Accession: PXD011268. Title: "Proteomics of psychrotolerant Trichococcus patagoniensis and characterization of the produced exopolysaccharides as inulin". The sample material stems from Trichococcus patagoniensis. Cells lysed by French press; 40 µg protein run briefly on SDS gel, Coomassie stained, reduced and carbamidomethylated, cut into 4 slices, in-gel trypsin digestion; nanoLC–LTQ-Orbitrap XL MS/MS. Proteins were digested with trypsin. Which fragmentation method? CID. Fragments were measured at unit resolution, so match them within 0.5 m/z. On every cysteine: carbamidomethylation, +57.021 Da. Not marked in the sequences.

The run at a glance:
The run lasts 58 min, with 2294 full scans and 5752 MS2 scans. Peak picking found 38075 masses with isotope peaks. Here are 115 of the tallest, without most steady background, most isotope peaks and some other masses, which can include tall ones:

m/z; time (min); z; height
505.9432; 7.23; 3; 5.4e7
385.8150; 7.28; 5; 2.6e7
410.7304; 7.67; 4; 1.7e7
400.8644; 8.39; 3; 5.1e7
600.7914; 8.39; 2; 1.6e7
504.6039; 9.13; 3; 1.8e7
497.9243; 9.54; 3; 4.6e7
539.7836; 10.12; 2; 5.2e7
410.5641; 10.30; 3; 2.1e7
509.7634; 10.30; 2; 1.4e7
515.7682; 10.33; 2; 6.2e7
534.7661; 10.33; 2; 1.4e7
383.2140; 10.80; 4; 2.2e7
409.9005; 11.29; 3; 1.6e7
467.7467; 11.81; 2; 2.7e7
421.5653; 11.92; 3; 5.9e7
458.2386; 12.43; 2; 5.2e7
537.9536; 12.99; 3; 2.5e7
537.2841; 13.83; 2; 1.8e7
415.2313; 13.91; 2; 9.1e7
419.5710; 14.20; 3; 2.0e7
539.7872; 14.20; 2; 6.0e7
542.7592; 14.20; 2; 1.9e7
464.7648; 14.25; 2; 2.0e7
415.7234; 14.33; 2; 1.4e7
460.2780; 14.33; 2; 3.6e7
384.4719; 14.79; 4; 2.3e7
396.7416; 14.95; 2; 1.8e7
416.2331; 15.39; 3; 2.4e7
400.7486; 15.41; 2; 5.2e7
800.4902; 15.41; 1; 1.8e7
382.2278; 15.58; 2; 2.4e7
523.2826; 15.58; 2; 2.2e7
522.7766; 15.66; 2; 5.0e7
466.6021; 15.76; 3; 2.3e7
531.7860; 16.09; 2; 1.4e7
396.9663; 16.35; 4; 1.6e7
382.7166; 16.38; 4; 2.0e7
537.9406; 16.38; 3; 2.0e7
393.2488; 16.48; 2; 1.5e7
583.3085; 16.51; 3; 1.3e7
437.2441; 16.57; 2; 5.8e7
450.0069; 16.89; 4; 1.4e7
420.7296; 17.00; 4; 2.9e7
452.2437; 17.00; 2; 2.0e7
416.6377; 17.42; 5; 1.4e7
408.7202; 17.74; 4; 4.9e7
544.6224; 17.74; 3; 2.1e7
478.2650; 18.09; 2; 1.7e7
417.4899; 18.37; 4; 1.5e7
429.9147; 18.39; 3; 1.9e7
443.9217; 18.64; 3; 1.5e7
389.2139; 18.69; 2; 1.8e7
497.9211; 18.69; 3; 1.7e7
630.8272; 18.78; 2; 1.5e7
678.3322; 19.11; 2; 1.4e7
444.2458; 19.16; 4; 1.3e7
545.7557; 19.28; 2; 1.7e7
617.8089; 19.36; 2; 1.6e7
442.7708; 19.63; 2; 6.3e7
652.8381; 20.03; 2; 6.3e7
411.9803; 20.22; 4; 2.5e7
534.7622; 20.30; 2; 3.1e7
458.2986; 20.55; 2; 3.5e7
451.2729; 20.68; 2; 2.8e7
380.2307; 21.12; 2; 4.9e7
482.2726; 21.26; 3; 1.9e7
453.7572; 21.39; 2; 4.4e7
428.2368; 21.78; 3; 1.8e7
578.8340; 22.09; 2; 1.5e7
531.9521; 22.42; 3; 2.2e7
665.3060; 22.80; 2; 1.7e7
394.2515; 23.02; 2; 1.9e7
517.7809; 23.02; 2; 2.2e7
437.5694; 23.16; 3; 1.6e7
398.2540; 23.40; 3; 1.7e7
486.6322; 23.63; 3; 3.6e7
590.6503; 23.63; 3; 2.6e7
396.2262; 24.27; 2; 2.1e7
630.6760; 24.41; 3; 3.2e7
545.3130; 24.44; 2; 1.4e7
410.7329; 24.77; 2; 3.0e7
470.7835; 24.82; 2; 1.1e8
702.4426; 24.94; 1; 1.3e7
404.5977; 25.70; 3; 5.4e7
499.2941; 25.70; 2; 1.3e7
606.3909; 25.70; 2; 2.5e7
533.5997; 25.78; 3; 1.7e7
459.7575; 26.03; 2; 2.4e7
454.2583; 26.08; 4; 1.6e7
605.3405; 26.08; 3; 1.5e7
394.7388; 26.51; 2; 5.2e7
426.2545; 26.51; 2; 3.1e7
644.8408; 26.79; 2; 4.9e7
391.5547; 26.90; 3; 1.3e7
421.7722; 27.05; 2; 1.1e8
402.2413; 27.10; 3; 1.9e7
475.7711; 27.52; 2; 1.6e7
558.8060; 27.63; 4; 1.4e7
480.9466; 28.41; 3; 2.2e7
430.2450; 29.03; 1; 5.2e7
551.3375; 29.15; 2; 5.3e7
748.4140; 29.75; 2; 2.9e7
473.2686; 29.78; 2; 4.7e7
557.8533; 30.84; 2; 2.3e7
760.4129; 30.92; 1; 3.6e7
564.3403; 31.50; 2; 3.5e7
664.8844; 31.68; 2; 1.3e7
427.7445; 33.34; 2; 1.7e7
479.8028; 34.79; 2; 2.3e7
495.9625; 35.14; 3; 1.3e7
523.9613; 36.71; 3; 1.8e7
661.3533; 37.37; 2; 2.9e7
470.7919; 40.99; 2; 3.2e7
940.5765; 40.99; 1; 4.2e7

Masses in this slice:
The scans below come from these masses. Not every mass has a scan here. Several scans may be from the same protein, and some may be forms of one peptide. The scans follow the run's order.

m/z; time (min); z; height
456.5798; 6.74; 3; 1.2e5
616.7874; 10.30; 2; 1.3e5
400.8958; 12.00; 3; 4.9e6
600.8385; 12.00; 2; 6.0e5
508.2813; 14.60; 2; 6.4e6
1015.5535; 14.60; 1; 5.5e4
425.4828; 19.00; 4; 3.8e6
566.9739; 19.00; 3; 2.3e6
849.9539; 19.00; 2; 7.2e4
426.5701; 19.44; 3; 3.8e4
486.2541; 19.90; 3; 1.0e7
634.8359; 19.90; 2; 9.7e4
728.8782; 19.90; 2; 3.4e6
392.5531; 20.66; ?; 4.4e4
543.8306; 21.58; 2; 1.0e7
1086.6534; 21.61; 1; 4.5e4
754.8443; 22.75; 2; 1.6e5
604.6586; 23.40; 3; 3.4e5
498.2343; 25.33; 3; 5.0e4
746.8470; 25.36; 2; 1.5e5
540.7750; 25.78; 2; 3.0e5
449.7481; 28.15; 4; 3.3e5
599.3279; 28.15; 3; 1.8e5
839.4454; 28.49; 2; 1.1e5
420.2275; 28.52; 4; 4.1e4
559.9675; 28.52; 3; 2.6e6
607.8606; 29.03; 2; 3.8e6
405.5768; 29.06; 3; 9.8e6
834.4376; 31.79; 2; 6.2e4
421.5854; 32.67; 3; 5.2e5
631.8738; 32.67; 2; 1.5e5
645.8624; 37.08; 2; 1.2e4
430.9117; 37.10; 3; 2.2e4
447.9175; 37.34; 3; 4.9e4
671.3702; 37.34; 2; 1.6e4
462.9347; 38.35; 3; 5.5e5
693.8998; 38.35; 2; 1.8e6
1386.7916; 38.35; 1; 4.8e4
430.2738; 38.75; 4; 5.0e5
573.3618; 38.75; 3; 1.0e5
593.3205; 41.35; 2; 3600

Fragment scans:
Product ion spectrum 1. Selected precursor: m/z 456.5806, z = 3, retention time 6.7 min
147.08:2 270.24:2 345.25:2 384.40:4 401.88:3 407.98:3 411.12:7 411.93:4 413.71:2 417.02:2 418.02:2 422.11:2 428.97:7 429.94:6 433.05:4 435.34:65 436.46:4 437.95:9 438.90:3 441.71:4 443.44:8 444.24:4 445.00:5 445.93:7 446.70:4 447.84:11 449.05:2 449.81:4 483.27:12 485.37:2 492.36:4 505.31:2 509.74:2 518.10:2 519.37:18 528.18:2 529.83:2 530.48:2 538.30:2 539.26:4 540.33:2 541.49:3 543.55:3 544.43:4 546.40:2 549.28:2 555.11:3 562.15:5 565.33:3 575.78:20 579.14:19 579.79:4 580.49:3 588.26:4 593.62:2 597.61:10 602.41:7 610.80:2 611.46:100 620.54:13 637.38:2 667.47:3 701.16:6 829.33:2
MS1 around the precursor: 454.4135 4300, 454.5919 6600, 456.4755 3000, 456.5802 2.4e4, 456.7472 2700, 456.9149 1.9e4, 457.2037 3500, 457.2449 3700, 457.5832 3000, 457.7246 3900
What each peak is:
y5+: 539.26
y6+: 667.47
y8++: 443.44
y12+++: 437.95
b5+: 483.27
b7+: 701.16
b8+: 829.33
b10++: 519.37
b11++: 575.78
b12++: 611.46
Candidate sequences:
1. GGRPDM(+15.99)AKAHLAK (prob. 0.99)
Source protein: Dienelactone hydrolase family protein (C8U37_1053, A0A2T5IMT1)

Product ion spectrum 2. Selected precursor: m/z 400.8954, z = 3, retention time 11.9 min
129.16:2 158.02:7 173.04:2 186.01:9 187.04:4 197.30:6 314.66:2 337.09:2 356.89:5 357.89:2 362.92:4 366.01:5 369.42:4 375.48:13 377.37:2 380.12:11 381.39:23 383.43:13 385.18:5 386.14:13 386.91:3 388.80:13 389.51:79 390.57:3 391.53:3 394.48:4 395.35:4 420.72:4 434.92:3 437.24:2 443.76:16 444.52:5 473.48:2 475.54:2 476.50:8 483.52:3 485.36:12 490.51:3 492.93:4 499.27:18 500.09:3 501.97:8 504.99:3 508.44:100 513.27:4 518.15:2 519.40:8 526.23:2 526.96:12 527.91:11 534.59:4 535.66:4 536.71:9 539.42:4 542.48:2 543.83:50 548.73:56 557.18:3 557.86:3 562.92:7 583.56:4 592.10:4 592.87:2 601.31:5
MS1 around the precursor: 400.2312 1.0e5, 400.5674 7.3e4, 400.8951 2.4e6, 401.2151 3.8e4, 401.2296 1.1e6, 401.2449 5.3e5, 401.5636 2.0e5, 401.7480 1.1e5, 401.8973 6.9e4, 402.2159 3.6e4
What each peak is:
y7++: 386.14
y8++: 443.76
y9++: 508.44
y10++: 543.83
b2+: 186.01
b9++ or y9-H2O++: 499.27
Candidate sequences:
1. NAEDVAKLRGK (prob. 0.99)
Source protein: Small ribosomal subunit protein uS5 (rpsE, A0A2T5IP79)

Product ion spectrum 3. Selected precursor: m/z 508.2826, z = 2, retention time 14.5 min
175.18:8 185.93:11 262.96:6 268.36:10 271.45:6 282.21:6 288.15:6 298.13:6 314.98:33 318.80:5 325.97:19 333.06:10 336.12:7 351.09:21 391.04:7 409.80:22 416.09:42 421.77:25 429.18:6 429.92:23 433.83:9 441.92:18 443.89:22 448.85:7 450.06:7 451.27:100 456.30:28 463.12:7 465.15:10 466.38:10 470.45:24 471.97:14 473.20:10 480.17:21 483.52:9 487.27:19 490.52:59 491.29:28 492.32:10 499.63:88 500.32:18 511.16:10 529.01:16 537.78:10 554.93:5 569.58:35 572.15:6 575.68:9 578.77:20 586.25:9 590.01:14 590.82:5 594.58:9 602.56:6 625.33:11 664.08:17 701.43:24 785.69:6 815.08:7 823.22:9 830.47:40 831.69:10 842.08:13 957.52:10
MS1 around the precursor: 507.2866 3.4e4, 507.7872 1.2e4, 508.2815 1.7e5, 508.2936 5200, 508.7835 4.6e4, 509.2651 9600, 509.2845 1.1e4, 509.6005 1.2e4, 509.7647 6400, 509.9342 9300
Relative to scan 2, this peptide measures about 185.11 Da lighter. Shared peaks include that scan's b2+. Shifted by that mass, divided by the ion's charge: scan 2's y8++ to 351.09 (y6++ here), y10++ to 451.27 (y8++ here).
What each peak is:
y1+: 175.18
y2+: 288.15
y3+: 416.09
y4+: 487.27
y5+: 586.25
y6+: 701.43
y6++: 351.09
y7+: 830.47
y8++: 451.27
b2+: 185.93
b3+: 314.98
b4+: 429.92
b5+: 529.01
b3-NH3+: 298.13
b5-H2O+: 511.16
b8-H2O+: 823.22
a6+: 572.15
prec-H2O++: 499.63
Candidate sequences:
1. NAEDVAKLR (prob. 0.99)
Source protein: Small ribosomal subunit protein uS5 (rpsE, A0A2T5IP79)

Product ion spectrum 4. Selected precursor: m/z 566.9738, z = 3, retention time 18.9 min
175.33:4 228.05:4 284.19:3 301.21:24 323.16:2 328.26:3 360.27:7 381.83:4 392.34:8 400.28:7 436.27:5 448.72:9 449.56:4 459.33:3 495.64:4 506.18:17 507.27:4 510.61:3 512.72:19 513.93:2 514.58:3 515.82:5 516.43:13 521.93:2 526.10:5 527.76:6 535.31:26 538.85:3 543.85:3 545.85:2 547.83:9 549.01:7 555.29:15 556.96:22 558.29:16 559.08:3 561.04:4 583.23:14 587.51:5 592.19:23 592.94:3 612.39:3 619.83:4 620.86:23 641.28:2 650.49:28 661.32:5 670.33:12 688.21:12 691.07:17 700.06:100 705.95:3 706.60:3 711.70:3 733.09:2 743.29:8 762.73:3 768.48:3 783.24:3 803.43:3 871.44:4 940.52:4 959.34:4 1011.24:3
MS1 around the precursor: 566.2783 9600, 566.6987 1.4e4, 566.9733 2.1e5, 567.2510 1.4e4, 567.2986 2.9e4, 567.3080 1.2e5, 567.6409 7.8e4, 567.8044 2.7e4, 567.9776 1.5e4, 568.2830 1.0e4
What each peak is:
y1+: 175.33
y3+: 360.27
y4+: 459.33
y5+: 516.43
y6+: 587.51
y8+: 803.43
y13++: 650.49
y14++: 700.06
y15++: 768.48
y15+++: 512.72
b2+: 301.21
b3+: 400.28
b5++: 328.26
b8++: 448.72
b9++: 506.18
b10++: 556.96
b12++: 620.86
b14++: 705.95
y14-H2O++: 691.07
b10-H2O++: 547.83
b13++ or y7-H2O+: 670.33
Candidate sequences:
1. YHVVRGALDTAGVANR (prob. 0.99)
Source protein: Small ribosomal subunit protein uS12 (rpsL, A0A2T5IPA5)

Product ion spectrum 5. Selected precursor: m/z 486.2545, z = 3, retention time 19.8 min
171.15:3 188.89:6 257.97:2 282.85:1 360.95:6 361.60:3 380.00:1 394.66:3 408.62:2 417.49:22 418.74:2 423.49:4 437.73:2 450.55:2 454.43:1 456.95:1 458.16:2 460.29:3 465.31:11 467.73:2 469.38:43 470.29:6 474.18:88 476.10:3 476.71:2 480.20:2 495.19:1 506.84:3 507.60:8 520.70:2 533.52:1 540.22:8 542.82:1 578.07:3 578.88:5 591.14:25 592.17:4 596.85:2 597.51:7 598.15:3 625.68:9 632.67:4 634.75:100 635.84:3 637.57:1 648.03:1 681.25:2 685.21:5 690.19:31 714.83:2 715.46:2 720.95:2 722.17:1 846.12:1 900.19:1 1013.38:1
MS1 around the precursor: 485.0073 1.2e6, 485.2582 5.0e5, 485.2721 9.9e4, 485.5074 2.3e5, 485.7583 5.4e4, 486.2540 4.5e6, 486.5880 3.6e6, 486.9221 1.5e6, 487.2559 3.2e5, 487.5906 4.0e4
What each peak is:
y9++: 507.60
y11++: 591.14
y11+++: 394.66
y12++: 634.75
y13++: 685.21
b2+: 188.89
y12-H2O++: 625.68
b2-H2O+: 171.15
b6-NH3+: 540.22
Candidate sequences:
1. STSPALGKGYNSFK (prob. 0.99)
Source protein: Small ribosomal subunit protein uS12 (rpsL, A0A2T5IPA5)

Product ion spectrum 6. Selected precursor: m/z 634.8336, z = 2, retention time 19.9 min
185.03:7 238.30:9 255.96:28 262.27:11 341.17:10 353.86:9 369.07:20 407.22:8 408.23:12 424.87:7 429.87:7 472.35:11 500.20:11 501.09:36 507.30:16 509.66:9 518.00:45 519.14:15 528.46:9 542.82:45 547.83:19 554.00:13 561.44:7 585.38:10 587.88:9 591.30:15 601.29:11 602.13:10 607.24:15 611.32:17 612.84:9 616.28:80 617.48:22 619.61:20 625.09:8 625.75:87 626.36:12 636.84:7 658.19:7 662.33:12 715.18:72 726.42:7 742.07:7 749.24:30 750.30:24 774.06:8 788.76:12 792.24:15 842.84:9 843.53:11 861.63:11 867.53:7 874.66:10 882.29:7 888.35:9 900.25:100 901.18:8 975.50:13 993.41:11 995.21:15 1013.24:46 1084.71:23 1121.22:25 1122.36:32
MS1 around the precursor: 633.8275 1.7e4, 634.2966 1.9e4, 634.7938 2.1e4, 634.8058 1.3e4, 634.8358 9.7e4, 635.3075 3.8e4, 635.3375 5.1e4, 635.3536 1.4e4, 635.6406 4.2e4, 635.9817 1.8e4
What each peak is:
y5+: 658.19
y6+: 715.18
y7+: 843.53
y8+: 900.25
y9+: 1013.24
y9++: 507.30
y10++: 542.82
y11++: 591.30
b2+: 185.03
b3+: 255.96
b4+: 369.07
b6+: 554.00
b7+: 611.32
b9+: 888.35
b10+: 975.50
b11+: 1122.36
y8-H2O+: 882.29
a4+: 341.17
prec-H2O++: 625.75
y8+ isotope: 901.18
Candidate sequences:
1. SPALGKGYNSFK (prob. 0.99)
Source protein: Small ribosomal subunit protein uS12 (rpsL, A0A2T5IPA5)

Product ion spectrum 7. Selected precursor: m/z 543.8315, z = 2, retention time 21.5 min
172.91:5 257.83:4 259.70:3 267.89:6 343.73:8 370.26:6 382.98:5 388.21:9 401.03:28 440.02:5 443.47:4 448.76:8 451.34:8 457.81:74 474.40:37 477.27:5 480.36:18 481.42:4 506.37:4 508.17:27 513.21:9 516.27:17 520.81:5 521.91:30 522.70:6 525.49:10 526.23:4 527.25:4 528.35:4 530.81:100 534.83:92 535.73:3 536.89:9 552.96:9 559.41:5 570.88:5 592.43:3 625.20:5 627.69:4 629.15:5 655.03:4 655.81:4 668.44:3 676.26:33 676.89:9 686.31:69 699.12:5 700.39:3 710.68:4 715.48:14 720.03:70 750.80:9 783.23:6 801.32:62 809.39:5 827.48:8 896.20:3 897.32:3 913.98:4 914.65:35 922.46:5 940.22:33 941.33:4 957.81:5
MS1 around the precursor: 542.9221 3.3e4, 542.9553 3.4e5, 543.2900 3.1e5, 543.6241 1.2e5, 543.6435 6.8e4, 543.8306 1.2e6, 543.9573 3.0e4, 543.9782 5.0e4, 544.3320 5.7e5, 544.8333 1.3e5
What each peak is:
y3+: 388.21
y4+: 516.27
y5+: 629.15
y6+: 686.31
y6++: 343.73
y7+: 801.32
y8+: 914.65
y8++: 457.81
y9++: 508.17
b2+: 172.91
b4+: 401.03
b7+: 699.12
b8+: 827.48
b9+: 940.22
y8-H2O++: 448.76
b3-H2O+: 267.89
b4-H2O+: 382.98
b5-H2O+: 440.02
b8-H2O+: 809.39
b9-H2O+: 922.46
prec-H2O++: 534.83
b9+ isotope: 941.33
Candidate sequences:
1. ATIDGLKQLK (prob. 0.99)
Source protein: Small ribosomal subunit protein uS5 (rpsE, A0A2T5IP79)

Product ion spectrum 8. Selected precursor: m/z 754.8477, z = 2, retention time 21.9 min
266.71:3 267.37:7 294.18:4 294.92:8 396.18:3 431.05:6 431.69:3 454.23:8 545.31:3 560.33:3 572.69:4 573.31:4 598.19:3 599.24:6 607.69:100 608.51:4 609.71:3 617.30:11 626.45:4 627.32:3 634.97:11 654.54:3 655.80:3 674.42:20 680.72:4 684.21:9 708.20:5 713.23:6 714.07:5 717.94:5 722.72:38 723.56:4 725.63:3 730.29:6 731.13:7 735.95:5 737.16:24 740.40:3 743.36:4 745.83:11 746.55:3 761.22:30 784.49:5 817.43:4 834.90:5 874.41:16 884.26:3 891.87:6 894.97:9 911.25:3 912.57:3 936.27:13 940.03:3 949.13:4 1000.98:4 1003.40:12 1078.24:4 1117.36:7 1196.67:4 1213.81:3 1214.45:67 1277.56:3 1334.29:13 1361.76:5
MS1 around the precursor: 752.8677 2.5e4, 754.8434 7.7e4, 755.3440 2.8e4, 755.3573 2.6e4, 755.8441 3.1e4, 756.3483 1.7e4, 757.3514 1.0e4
What each peak is:
y3+: 431.05
y4+: 560.33
y5+: 617.30
y6+: 674.42
y7+: 761.22
y8+: 874.41
y9+: 1003.40
y10+: 1117.36
y11+: 1214.45
y11++: 607.69
b2+: 294.92
b5+: 634.97
b10+: 1078.24
b12+: 1334.29
y7-H2O+: 743.36
b6-H2O+: 730.29
b6-NH3+: 731.13
prec-H2O++: 745.83
Candidate sequences:
1. M(+15.99)FPNELSGGEQQR (prob. 0.99)
Source protein: Cell division ATP-binding protein FtsE (ftsE, A0A2T5IMJ0)

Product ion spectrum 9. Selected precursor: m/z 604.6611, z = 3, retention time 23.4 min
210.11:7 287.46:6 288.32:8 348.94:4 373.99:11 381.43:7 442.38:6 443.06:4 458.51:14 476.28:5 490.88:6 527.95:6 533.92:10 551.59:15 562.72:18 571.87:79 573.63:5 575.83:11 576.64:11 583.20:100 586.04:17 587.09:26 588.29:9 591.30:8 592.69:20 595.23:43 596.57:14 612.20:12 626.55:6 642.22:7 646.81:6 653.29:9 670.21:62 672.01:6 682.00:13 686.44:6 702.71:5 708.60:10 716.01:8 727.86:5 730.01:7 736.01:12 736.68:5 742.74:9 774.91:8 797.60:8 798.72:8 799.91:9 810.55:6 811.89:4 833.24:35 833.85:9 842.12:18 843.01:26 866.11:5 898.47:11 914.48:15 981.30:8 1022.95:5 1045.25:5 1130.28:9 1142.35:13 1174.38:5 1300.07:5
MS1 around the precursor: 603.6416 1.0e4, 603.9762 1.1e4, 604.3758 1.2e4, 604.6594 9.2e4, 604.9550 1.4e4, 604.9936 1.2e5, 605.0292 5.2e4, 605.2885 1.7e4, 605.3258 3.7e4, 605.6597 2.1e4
What each peak is:
y5+: 595.23
y8+: 898.47
y9+: 1045.25
y10+: 1142.35
y10++: 571.87
y13++: 742.74
y14++: 798.72
y15++: 842.12
b6+: 670.21
b8+: 914.48
b10+: 1130.28
b15++: 833.24
y4-H2O+: 476.28
y10-H2O++: 562.72
y11-H2O++: 612.20
b6-NH3+: 653.29
Candidate sequences:
1. KSLIEVPM(+15.99)SESTIPHK (prob. 0.99)
Source protein: Small ribosomal subunit protein uS5 (rpsE, A0A2T5IP79)

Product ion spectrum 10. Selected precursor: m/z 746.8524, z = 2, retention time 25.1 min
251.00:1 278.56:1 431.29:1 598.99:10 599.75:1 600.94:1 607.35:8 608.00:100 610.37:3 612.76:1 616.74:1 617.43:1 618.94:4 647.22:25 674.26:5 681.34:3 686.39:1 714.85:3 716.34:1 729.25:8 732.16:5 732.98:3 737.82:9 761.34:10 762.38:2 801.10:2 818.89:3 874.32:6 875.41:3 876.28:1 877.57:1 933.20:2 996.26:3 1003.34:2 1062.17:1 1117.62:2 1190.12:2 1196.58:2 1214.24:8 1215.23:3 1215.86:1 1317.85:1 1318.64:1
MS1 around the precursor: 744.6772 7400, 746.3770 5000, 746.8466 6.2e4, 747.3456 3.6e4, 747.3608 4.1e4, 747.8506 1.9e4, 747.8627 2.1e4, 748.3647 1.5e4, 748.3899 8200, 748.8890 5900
Relative to scan 8, this peptide measures about 15.99 Da lighter. Shared peaks include that scan's y6+, y7+, y8+, y11+ and y11++. Moved by the same mass: that scan's b5+ to 618.94.
What each peak is:
y6+: 674.26
y7+: 761.34
y8+: 874.32
y11+: 1214.24
y11++: 608.00
y12++: 681.34
b5+: 618.94
b6+: 732.16
b9+: 933.20
b11+: 1190.12
y5-H2O+ or y11-H2O++: 598.99
prec-H2O++: 737.82
b6+ isotope: 732.98
y7+ isotope: 762.38
y8+ isotope: 875.41
y11+ isotope: 1215.23
Candidate sequences:
1. MFPNELSGGEQQR (prob. 0.99)
Source protein: Cell division ATP-binding protein FtsE (ftsE, A0A2T5IMJ0)

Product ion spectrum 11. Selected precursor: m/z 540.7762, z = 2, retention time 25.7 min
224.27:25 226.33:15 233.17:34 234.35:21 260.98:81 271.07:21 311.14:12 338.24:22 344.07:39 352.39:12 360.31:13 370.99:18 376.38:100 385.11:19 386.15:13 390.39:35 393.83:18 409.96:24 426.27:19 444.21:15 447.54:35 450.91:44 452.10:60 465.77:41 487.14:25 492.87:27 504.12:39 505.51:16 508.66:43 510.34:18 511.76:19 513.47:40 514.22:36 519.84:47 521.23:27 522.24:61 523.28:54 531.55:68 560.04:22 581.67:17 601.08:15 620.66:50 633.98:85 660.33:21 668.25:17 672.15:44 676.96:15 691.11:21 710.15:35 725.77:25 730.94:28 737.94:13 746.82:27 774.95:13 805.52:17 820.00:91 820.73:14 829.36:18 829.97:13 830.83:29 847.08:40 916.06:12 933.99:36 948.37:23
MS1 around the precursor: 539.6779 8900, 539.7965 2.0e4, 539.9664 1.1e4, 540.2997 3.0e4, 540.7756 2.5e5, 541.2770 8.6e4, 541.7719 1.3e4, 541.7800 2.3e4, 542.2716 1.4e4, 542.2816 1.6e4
What each peak is:
y5+: 560.04
y6+: 691.11
y7+: 820.00
b2+: 260.98
b5+: 633.98
b7+: 847.08
prec-H2O++: 531.55
Candidate sequences:
1. M(+15.99)IEMLNVSK (prob. 0.98)
Source protein: Cell division ATP-binding protein FtsE (ftsE, A0A2T5IMJ0)

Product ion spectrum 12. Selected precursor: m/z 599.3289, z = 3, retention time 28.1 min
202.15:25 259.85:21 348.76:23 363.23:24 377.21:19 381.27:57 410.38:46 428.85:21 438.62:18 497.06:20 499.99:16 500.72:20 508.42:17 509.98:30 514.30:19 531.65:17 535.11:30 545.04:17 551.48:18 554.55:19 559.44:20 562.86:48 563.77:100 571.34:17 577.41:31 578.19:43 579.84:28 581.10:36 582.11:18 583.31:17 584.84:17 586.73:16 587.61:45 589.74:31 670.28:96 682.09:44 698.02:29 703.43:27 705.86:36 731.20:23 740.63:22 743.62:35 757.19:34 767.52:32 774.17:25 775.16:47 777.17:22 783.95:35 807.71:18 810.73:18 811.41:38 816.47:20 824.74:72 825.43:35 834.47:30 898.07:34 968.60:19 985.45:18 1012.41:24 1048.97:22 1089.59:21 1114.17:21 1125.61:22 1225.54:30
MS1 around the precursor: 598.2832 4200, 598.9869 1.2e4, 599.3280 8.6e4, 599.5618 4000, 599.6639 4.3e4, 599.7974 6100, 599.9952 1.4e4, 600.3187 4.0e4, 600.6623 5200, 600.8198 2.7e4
Relative to scan 9, the neutral mass is about 16.00 Da lighter. Shared peaks include scan 9's b6+. Moved by the same mass, divided by the ion's charge: that scan's b15++ to 825.43, y10++ to 563.77, y15++ to 834.47.
What each peak is:
y3+: 381.27
y6+: 682.09
y7+: 811.41
y10++: 563.77
y11+: 1225.54
y15++: 834.47
b5+: 571.34
b6+: 670.28
b7+: 767.52
b9+: 985.45
b14++: 757.19
b15++: 825.43
b15-H2O++: 816.47
Candidate sequences:
1. KSLIEVPMSESTIPHK (prob. 0.99)
Source protein: Small ribosomal subunit protein uS5 (rpsE, A0A2T5IP79)

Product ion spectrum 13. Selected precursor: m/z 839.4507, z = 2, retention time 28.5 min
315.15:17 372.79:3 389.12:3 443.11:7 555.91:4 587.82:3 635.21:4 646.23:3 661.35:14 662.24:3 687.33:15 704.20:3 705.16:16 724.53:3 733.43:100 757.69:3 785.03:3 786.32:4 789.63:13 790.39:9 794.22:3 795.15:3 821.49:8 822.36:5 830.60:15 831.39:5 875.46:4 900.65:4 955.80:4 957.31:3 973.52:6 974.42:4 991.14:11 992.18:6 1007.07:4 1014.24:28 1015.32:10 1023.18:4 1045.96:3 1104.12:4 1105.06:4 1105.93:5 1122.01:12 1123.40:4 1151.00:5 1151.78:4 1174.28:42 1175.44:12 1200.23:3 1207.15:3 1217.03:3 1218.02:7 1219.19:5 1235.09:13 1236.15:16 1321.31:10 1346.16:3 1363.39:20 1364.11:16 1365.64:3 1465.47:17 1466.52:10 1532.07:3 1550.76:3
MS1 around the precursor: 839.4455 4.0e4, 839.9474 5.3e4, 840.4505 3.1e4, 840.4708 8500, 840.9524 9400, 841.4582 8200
What each peak is:
y3+: 315.15
y4+: 443.11
y6+: 687.33
y7+: 786.32
y9+: 957.31
y10+: 1014.24
y11+: 1174.28
y12+: 1321.31
y12++: 661.35
y13++: 705.16
y14+: 1465.47
y14++: 733.43
y15++: 789.63
b10+: 991.14
b13+: 1363.39
b6-H2O+: 646.23
b11-H2O+: 1104.12
b10+ isotope: 992.18
y10+ isotope: 1015.32
y11+ isotope: 1175.44
y14+ isotope: 1466.52
Candidate sequences:
1. VIGSFCGGNVMLKPAK (prob. 0.99)
Source protein: Small ribosomal subunit protein uS5 (rpsE, A0A2T5IP79)

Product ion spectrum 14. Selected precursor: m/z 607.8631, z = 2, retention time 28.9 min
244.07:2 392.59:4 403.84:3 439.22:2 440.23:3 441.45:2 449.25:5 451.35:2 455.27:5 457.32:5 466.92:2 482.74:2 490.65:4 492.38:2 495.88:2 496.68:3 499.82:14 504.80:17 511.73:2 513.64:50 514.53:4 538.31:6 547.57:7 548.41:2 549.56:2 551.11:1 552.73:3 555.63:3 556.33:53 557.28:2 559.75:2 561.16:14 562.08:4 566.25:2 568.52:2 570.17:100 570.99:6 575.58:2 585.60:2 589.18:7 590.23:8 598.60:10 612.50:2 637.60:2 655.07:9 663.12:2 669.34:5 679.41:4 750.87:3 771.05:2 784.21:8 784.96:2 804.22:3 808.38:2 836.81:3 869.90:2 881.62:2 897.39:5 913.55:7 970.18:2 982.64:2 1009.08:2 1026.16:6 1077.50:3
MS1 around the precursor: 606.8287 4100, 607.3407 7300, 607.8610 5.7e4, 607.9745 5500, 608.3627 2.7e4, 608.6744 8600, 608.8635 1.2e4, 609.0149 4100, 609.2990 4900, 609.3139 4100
What each peak is:
b4+: 455.27
b5+: 556.33
b6+: 655.07
b7+: 784.21
b8+: 913.55
b9++: 513.64
b10++: 570.17
b5-H2O+: 538.31
b9-H2O++: 504.80
b10-H2O++: 561.16
prec-H2O++: 598.60
b5+ isotope: 557.28
Candidate sequences:
1. LRGKTVEELLG (prob. 0.99)
Source protein: Small ribosomal subunit protein uS5 (rpsE, A0A2T5IP79)

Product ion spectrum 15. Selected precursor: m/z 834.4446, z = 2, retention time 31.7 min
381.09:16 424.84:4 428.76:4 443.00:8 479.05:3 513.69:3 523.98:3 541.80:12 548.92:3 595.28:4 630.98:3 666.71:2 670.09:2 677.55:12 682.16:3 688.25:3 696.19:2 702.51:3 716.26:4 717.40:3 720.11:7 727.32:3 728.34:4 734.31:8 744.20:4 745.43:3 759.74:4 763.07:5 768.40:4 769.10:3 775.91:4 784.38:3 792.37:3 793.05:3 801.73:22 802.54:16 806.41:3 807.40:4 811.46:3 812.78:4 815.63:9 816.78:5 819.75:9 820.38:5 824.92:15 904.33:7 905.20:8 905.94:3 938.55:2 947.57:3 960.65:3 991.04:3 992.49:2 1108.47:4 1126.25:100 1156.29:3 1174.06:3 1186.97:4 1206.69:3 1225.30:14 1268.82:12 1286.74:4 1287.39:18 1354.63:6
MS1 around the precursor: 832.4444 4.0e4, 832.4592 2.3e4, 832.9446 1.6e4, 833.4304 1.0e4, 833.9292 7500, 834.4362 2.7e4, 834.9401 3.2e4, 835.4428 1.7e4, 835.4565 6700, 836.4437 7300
Compared with scan 12, this peptide measures about 128.09 Da lighter. Shared peaks include scan 12's y3+, y6+ and y11+. Moved by the same mass: that scan's b5+ to 443.00 (b4+ here).
What each peak is:
y3+: 381.09
y5+: 595.28
y6+: 682.16
y10+: 1126.25
y11+: 1225.30
y12++: 677.55
y13++: 734.31
b4+: 443.00
b12+: 1287.39
y10-H2O+: 1108.47
b5-H2O+: 523.98
b11-H2O+: 1156.29
Candidate sequences:
1. SLIEVPMSESTIPHK (prob. 0.99)
Source protein: Small ribosomal subunit protein uS5 (rpsE, A0A2T5IP79)

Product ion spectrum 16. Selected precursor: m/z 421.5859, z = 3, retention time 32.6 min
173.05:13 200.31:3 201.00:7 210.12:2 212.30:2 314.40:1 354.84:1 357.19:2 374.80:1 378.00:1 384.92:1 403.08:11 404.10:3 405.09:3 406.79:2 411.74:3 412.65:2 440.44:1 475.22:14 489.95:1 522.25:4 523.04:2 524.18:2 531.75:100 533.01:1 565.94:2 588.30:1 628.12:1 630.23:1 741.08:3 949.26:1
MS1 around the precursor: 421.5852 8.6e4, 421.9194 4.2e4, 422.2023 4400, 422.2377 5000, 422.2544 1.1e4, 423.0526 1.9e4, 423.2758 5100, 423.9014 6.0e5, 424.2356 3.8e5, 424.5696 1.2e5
What each peak is:
y4+: 522.25
y8++: 475.22
y9++: 531.75
b2+: 201.00
b6+: 628.12
b7+: 741.08
b8-H2O++: 411.74
a2+: 173.05
Candidate sequences:
1. SLIGKEIVEFK (prob. 0.99)
Source protein: Alkyl hydroperoxide reductase C (C8U37_1081, A0A2T5IKS8)

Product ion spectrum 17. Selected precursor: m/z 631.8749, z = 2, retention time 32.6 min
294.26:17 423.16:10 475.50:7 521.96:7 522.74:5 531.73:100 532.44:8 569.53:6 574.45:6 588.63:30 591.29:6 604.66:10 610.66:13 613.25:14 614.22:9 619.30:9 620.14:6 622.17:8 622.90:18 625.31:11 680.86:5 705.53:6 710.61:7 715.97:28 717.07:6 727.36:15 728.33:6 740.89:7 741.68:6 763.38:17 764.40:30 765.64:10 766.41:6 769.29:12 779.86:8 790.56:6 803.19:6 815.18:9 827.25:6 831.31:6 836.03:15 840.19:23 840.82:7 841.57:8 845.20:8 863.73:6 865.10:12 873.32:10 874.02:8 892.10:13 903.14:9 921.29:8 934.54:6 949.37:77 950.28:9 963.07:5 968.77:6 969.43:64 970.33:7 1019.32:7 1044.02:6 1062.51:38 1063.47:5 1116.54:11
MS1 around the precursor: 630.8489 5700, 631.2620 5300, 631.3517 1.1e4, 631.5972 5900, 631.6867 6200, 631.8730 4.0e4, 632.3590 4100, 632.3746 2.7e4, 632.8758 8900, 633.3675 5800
What each peak is:
y2+: 294.26
y3+: 423.16
y6+: 764.40
y8+: 949.37
y9+: 1062.51
y9++: 531.73
y10++: 588.63
b8+: 840.19
b9+: 969.43
b10+: 1116.54
prec-H2O++: 622.90
y8+ isotope: 950.28
b9+ isotope: 970.33
y9+ isotope: 1063.47
Candidate sequences:
1. SLIGKEIVEFK (prob. 0.99)
Source protein: Alkyl hydroperoxide reductase C (C8U37_1081, A0A2T5IKS8)

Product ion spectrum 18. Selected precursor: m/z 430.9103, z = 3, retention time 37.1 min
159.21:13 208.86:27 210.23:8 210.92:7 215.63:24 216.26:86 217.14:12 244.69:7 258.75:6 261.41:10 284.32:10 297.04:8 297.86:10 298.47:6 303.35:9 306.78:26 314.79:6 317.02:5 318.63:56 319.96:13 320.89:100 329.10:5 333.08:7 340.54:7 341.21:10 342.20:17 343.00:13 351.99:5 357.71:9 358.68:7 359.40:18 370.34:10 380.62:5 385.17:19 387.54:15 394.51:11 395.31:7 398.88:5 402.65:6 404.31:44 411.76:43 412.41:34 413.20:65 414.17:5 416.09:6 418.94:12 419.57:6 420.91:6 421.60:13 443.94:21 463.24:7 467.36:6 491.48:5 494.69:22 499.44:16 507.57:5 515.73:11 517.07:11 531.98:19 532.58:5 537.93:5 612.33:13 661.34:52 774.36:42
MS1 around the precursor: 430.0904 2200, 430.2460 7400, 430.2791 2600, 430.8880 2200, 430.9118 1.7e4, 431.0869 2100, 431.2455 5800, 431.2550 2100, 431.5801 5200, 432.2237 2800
What each peak is:
y2+: 303.35
y3+: 404.31
b3++: 210.23
b5+: 661.34
b6+: 774.36
b8++ or y8++: 494.69
Candidate sequences:
1. RFDIELLTQR (prob. 0.90)
Source protein: Dienelactone hydrolase family protein (C8U37_1053, A0A2T5IMT1)

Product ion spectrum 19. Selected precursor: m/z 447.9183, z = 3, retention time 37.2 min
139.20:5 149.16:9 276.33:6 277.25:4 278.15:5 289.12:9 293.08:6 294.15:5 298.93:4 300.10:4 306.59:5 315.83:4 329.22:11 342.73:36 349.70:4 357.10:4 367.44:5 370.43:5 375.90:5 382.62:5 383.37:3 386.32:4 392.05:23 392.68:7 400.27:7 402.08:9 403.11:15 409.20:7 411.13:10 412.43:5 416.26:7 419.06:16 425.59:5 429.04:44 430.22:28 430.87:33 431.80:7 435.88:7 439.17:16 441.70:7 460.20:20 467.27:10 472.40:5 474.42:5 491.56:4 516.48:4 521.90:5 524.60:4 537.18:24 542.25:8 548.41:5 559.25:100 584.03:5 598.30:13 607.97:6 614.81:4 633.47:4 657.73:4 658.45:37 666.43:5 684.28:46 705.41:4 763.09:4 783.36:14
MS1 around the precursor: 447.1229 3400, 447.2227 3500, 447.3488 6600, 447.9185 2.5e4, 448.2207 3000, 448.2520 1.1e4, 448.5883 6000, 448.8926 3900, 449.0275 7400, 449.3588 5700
What each peak is:
y3+: 409.20
y4+: 537.18
y5+: 684.28
y5++: 342.73
y6+: 783.36
y7++: 441.70
b4+: 460.20
b5+: 559.25
b6+: 658.45
b8++: 467.27
b10++: 598.30
b5-NH3+: 542.25
y6++ or y3-NH3+: 392.05
b3+ or b7++: 403.11
Candidate sequences:
1. RFVGVVFQDFK (prob. 0.99)
Source protein: Cell division ATP-binding protein FtsE (ftsE, A0A2T5IMJ0)

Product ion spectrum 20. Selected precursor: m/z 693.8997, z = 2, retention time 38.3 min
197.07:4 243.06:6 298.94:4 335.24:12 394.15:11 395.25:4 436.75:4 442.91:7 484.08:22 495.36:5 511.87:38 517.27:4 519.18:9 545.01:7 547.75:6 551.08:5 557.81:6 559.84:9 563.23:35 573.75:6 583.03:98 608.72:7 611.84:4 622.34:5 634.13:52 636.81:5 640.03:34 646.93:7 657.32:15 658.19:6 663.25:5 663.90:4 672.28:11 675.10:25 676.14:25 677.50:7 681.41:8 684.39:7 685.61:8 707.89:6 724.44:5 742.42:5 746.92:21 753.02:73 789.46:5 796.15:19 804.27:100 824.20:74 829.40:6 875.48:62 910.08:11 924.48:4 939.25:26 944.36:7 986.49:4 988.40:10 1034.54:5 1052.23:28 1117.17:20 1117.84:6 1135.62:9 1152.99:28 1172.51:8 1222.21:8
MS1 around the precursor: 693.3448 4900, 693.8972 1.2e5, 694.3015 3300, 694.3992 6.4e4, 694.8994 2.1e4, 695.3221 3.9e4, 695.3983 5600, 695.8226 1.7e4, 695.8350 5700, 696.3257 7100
What each peak is:
y5+: 563.23
y6+: 634.13
y8+: 804.27
y9+: 875.48
y10+: 988.40
y11+: 1117.17
y12++: 608.72
b5+: 511.87
b6+: 583.03
b7+: 640.03
b8+: 753.02
b9+: 824.20
b10+: 939.25
b11+: 1052.23
y5-H2O+: 545.01
b13-H2O+: 1222.21
a5+: 484.08
a9+: 796.15
prec-NH3++: 685.61
Candidate sequences:
1. AVVELAGIADITSK (prob. 0.99)
Source protein: Small ribosomal subunit protein uS5 (rpsE, A0A2T5IP79)

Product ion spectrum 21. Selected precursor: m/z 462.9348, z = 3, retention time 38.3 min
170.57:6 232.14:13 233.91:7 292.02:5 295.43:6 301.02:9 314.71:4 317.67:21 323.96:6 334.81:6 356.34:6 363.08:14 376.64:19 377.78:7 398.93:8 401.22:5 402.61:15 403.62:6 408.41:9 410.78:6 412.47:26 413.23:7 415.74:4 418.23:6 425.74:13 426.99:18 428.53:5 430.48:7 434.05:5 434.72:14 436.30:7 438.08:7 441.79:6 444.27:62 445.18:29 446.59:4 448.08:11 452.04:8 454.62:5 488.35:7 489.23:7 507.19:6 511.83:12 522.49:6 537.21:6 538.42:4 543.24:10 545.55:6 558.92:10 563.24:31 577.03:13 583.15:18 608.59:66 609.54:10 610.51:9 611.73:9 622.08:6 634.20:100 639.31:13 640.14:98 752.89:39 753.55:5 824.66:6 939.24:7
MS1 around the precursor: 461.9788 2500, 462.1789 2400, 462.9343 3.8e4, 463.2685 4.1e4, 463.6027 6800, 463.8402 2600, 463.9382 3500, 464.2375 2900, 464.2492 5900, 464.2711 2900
Same neutral mass as scan 20, in a different charge state and at about the same time. The peaks in common include that scan's b6+, b7+, y5+, y6+ and y12++.
What each peak is:
y2+: 233.91
y4+: 448.08
y5+: 563.24
y6+: 634.20
y6++: 317.67
y8++: 402.61
y9++: 438.08
y12++: 608.59
b6+: 583.15
b7+: 640.14
b9++: 412.47
b12++: 577.03
Candidate sequences:
1. AVVELAGIADITSK (prob. 0.99)
Source protein: Small ribosomal subunit protein uS5 (rpsE, A0A2T5IP79)

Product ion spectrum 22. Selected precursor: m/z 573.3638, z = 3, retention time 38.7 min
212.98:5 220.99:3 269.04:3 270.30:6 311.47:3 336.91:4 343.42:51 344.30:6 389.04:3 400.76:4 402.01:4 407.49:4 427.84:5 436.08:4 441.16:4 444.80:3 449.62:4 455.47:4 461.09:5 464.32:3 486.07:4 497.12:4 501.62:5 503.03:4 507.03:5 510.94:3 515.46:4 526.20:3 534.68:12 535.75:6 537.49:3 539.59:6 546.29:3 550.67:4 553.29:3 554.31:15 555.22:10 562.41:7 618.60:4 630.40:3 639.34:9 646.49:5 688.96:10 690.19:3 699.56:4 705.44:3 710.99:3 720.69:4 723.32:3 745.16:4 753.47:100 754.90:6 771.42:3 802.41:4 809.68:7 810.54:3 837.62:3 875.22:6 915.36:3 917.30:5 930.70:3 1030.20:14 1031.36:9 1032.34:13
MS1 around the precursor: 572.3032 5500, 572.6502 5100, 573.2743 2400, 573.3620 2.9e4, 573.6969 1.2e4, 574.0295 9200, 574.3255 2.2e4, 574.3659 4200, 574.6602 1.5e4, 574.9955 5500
What each peak is:
y7+: 837.62
y11++: 639.34
y12++: 688.96
y13++: 753.47
b2+: 212.98
b5+: 554.31
y14-H2O+++ or y14-NH3+++: 534.68
Candidate sequences:
1. VLEVLDLVGLKHKVR (prob. 0.99)
Source protein: Cell division ATP-binding protein FtsE (ftsE, A0A2T5IMJ0)

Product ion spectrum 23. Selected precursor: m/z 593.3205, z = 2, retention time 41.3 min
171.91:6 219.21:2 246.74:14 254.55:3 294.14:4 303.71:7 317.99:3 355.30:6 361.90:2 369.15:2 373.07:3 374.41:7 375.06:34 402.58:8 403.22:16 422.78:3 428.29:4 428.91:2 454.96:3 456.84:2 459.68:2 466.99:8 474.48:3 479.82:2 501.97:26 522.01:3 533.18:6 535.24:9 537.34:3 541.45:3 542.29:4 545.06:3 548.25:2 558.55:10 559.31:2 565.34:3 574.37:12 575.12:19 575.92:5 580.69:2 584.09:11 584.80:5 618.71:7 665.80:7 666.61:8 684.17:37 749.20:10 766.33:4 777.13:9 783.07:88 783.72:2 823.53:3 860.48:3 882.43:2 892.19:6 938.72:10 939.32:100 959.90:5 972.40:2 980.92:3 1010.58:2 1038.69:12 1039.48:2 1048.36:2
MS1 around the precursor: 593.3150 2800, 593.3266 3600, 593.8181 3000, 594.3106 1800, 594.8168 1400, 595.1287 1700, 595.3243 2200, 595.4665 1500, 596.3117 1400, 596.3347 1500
Against scan 19, this peptide measures about 156.11 Da lighter. Shared peaks include that scan's y5+ and y6+. Shifted by that mass: that scan's b5+ to 403.22 (b4+ here), b6+ to 501.97 (b5+ here).
What each peak is:
y5+: 684.17
y6+: 783.07
y8+: 939.32
b2+: 246.74
b4+: 403.22
b5+: 501.97
b7+: 777.13
b8+: 892.19
a4+: 375.06
a7+: 749.20
prec-H2O++: 584.09
Candidate sequences:
1. FVGVVFQDFK (prob. 0.99)
Source protein: Cell division ATP-binding protein FtsE (ftsE, A0A2T5IMJ0)

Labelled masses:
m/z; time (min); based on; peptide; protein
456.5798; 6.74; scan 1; GGRPDM(+15.99)AKAHLAK; Dienelactone hydrolase family protein (A0A2T5IMT1)
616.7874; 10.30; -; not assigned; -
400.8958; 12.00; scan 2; NAEDVAKLRGK; rpsE
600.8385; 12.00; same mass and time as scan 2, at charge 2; NAEDVAKLRGK; rpsE
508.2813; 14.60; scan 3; NAEDVAKLR; rpsE
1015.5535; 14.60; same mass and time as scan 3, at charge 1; NAEDVAKLR; rpsE
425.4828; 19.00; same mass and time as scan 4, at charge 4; YHVVRGALDTAGVANR; rpsL
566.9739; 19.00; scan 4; YHVVRGALDTAGVANR; rpsL
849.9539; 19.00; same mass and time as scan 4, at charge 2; YHVVRGALDTAGVANR; rpsL
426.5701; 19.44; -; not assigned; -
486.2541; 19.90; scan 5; STSPALGKGYNSFK; rpsL
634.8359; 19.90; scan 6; SPALGKGYNSFK; rpsL
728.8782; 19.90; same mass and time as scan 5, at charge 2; STSPALGKGYNSFK; rpsL
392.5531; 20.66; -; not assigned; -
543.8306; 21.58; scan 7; ATIDGLKQLK; rpsE
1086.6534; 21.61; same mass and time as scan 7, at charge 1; ATIDGLKQLK; rpsE
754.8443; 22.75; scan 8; M(+15.99)FPNELSGGEQQR; ftsE
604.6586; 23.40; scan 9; KSLIEVPM(+15.99)SESTIPHK; rpsE
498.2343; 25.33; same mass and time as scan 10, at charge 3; MFPNELSGGEQQR; ftsE
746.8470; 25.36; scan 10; MFPNELSGGEQQR; ftsE
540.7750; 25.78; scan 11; M(+15.99)IEMLNVSK; ftsE
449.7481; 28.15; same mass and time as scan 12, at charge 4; KSLIEVPMSESTIPHK; rpsE
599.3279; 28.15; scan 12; KSLIEVPMSESTIPHK; rpsE
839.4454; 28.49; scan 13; VIGSFCGGNVMLKPAK; rpsE
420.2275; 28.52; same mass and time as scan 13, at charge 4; VIGSFCGGNVMLKPAK; rpsE
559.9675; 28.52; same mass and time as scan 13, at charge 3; VIGSFCGGNVMLKPAK; rpsE
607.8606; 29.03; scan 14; LRGKTVEELLG; rpsE
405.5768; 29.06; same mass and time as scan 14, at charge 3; LRGKTVEELLG; rpsE
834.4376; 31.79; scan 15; SLIEVPMSESTIPHK; rpsE
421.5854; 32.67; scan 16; SLIGKEIVEFK; Alkyl hydroperoxide reductase C (A0A2T5IKS8)
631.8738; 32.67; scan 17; SLIGKEIVEFK; Alkyl hydroperoxide reductase C (A0A2T5IKS8)
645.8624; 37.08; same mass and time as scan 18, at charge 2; RFDIELLTQR; Dienelactone hydrolase family protein (A0A2T5IMT1)
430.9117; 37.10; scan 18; RFDIELLTQR; Dienelactone hydrolase family protein (A0A2T5IMT1)
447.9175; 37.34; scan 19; RFVGVVFQDFK; ftsE
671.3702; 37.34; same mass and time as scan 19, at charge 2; RFVGVVFQDFK; ftsE
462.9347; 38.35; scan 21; AVVELAGIADITSK; rpsE
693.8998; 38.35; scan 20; AVVELAGIADITSK; rpsE
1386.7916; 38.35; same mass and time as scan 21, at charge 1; AVVELAGIADITSK; rpsE
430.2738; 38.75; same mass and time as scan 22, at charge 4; VLEVLDLVGLKHKVR; ftsE
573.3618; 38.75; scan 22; VLEVLDLVGLKHKVR; ftsE
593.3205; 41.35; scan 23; FVGVVFQDFK; ftsE

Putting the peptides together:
- Scans 1 and 18: 2 peptides of Dienelactone hydrolase family protein (C8U37_1053, A0A2T5IMT1). These scans cover residues 77-86 and 135-147 of its 214 residues.
- Scans 2, 3, 7, 9, 12, 13, 14, 15, 20 and 21: 8 peptides of Small ribosomal subunit protein uS5 (rpsE, A0A2T5IP79). These scans cover residues 69-100, 113-126 and 139-166 of its 166 residues.
- Scans 4, 5 and 6: 3 peptides of Small ribosomal subunit protein uS12 (rpsL, A0A2T5IPA5). These scans cover residues 19-32 and 108-123 of its 138 residues.
- Scans 8, 10, 11, 19, 22 and 23: 5 peptides of Cell division ATP-binding protein FtsE (ftsE, A0A2T5IMJ0). These scans cover residues 1-9, 79-89 and 118-145 of its 228 residues.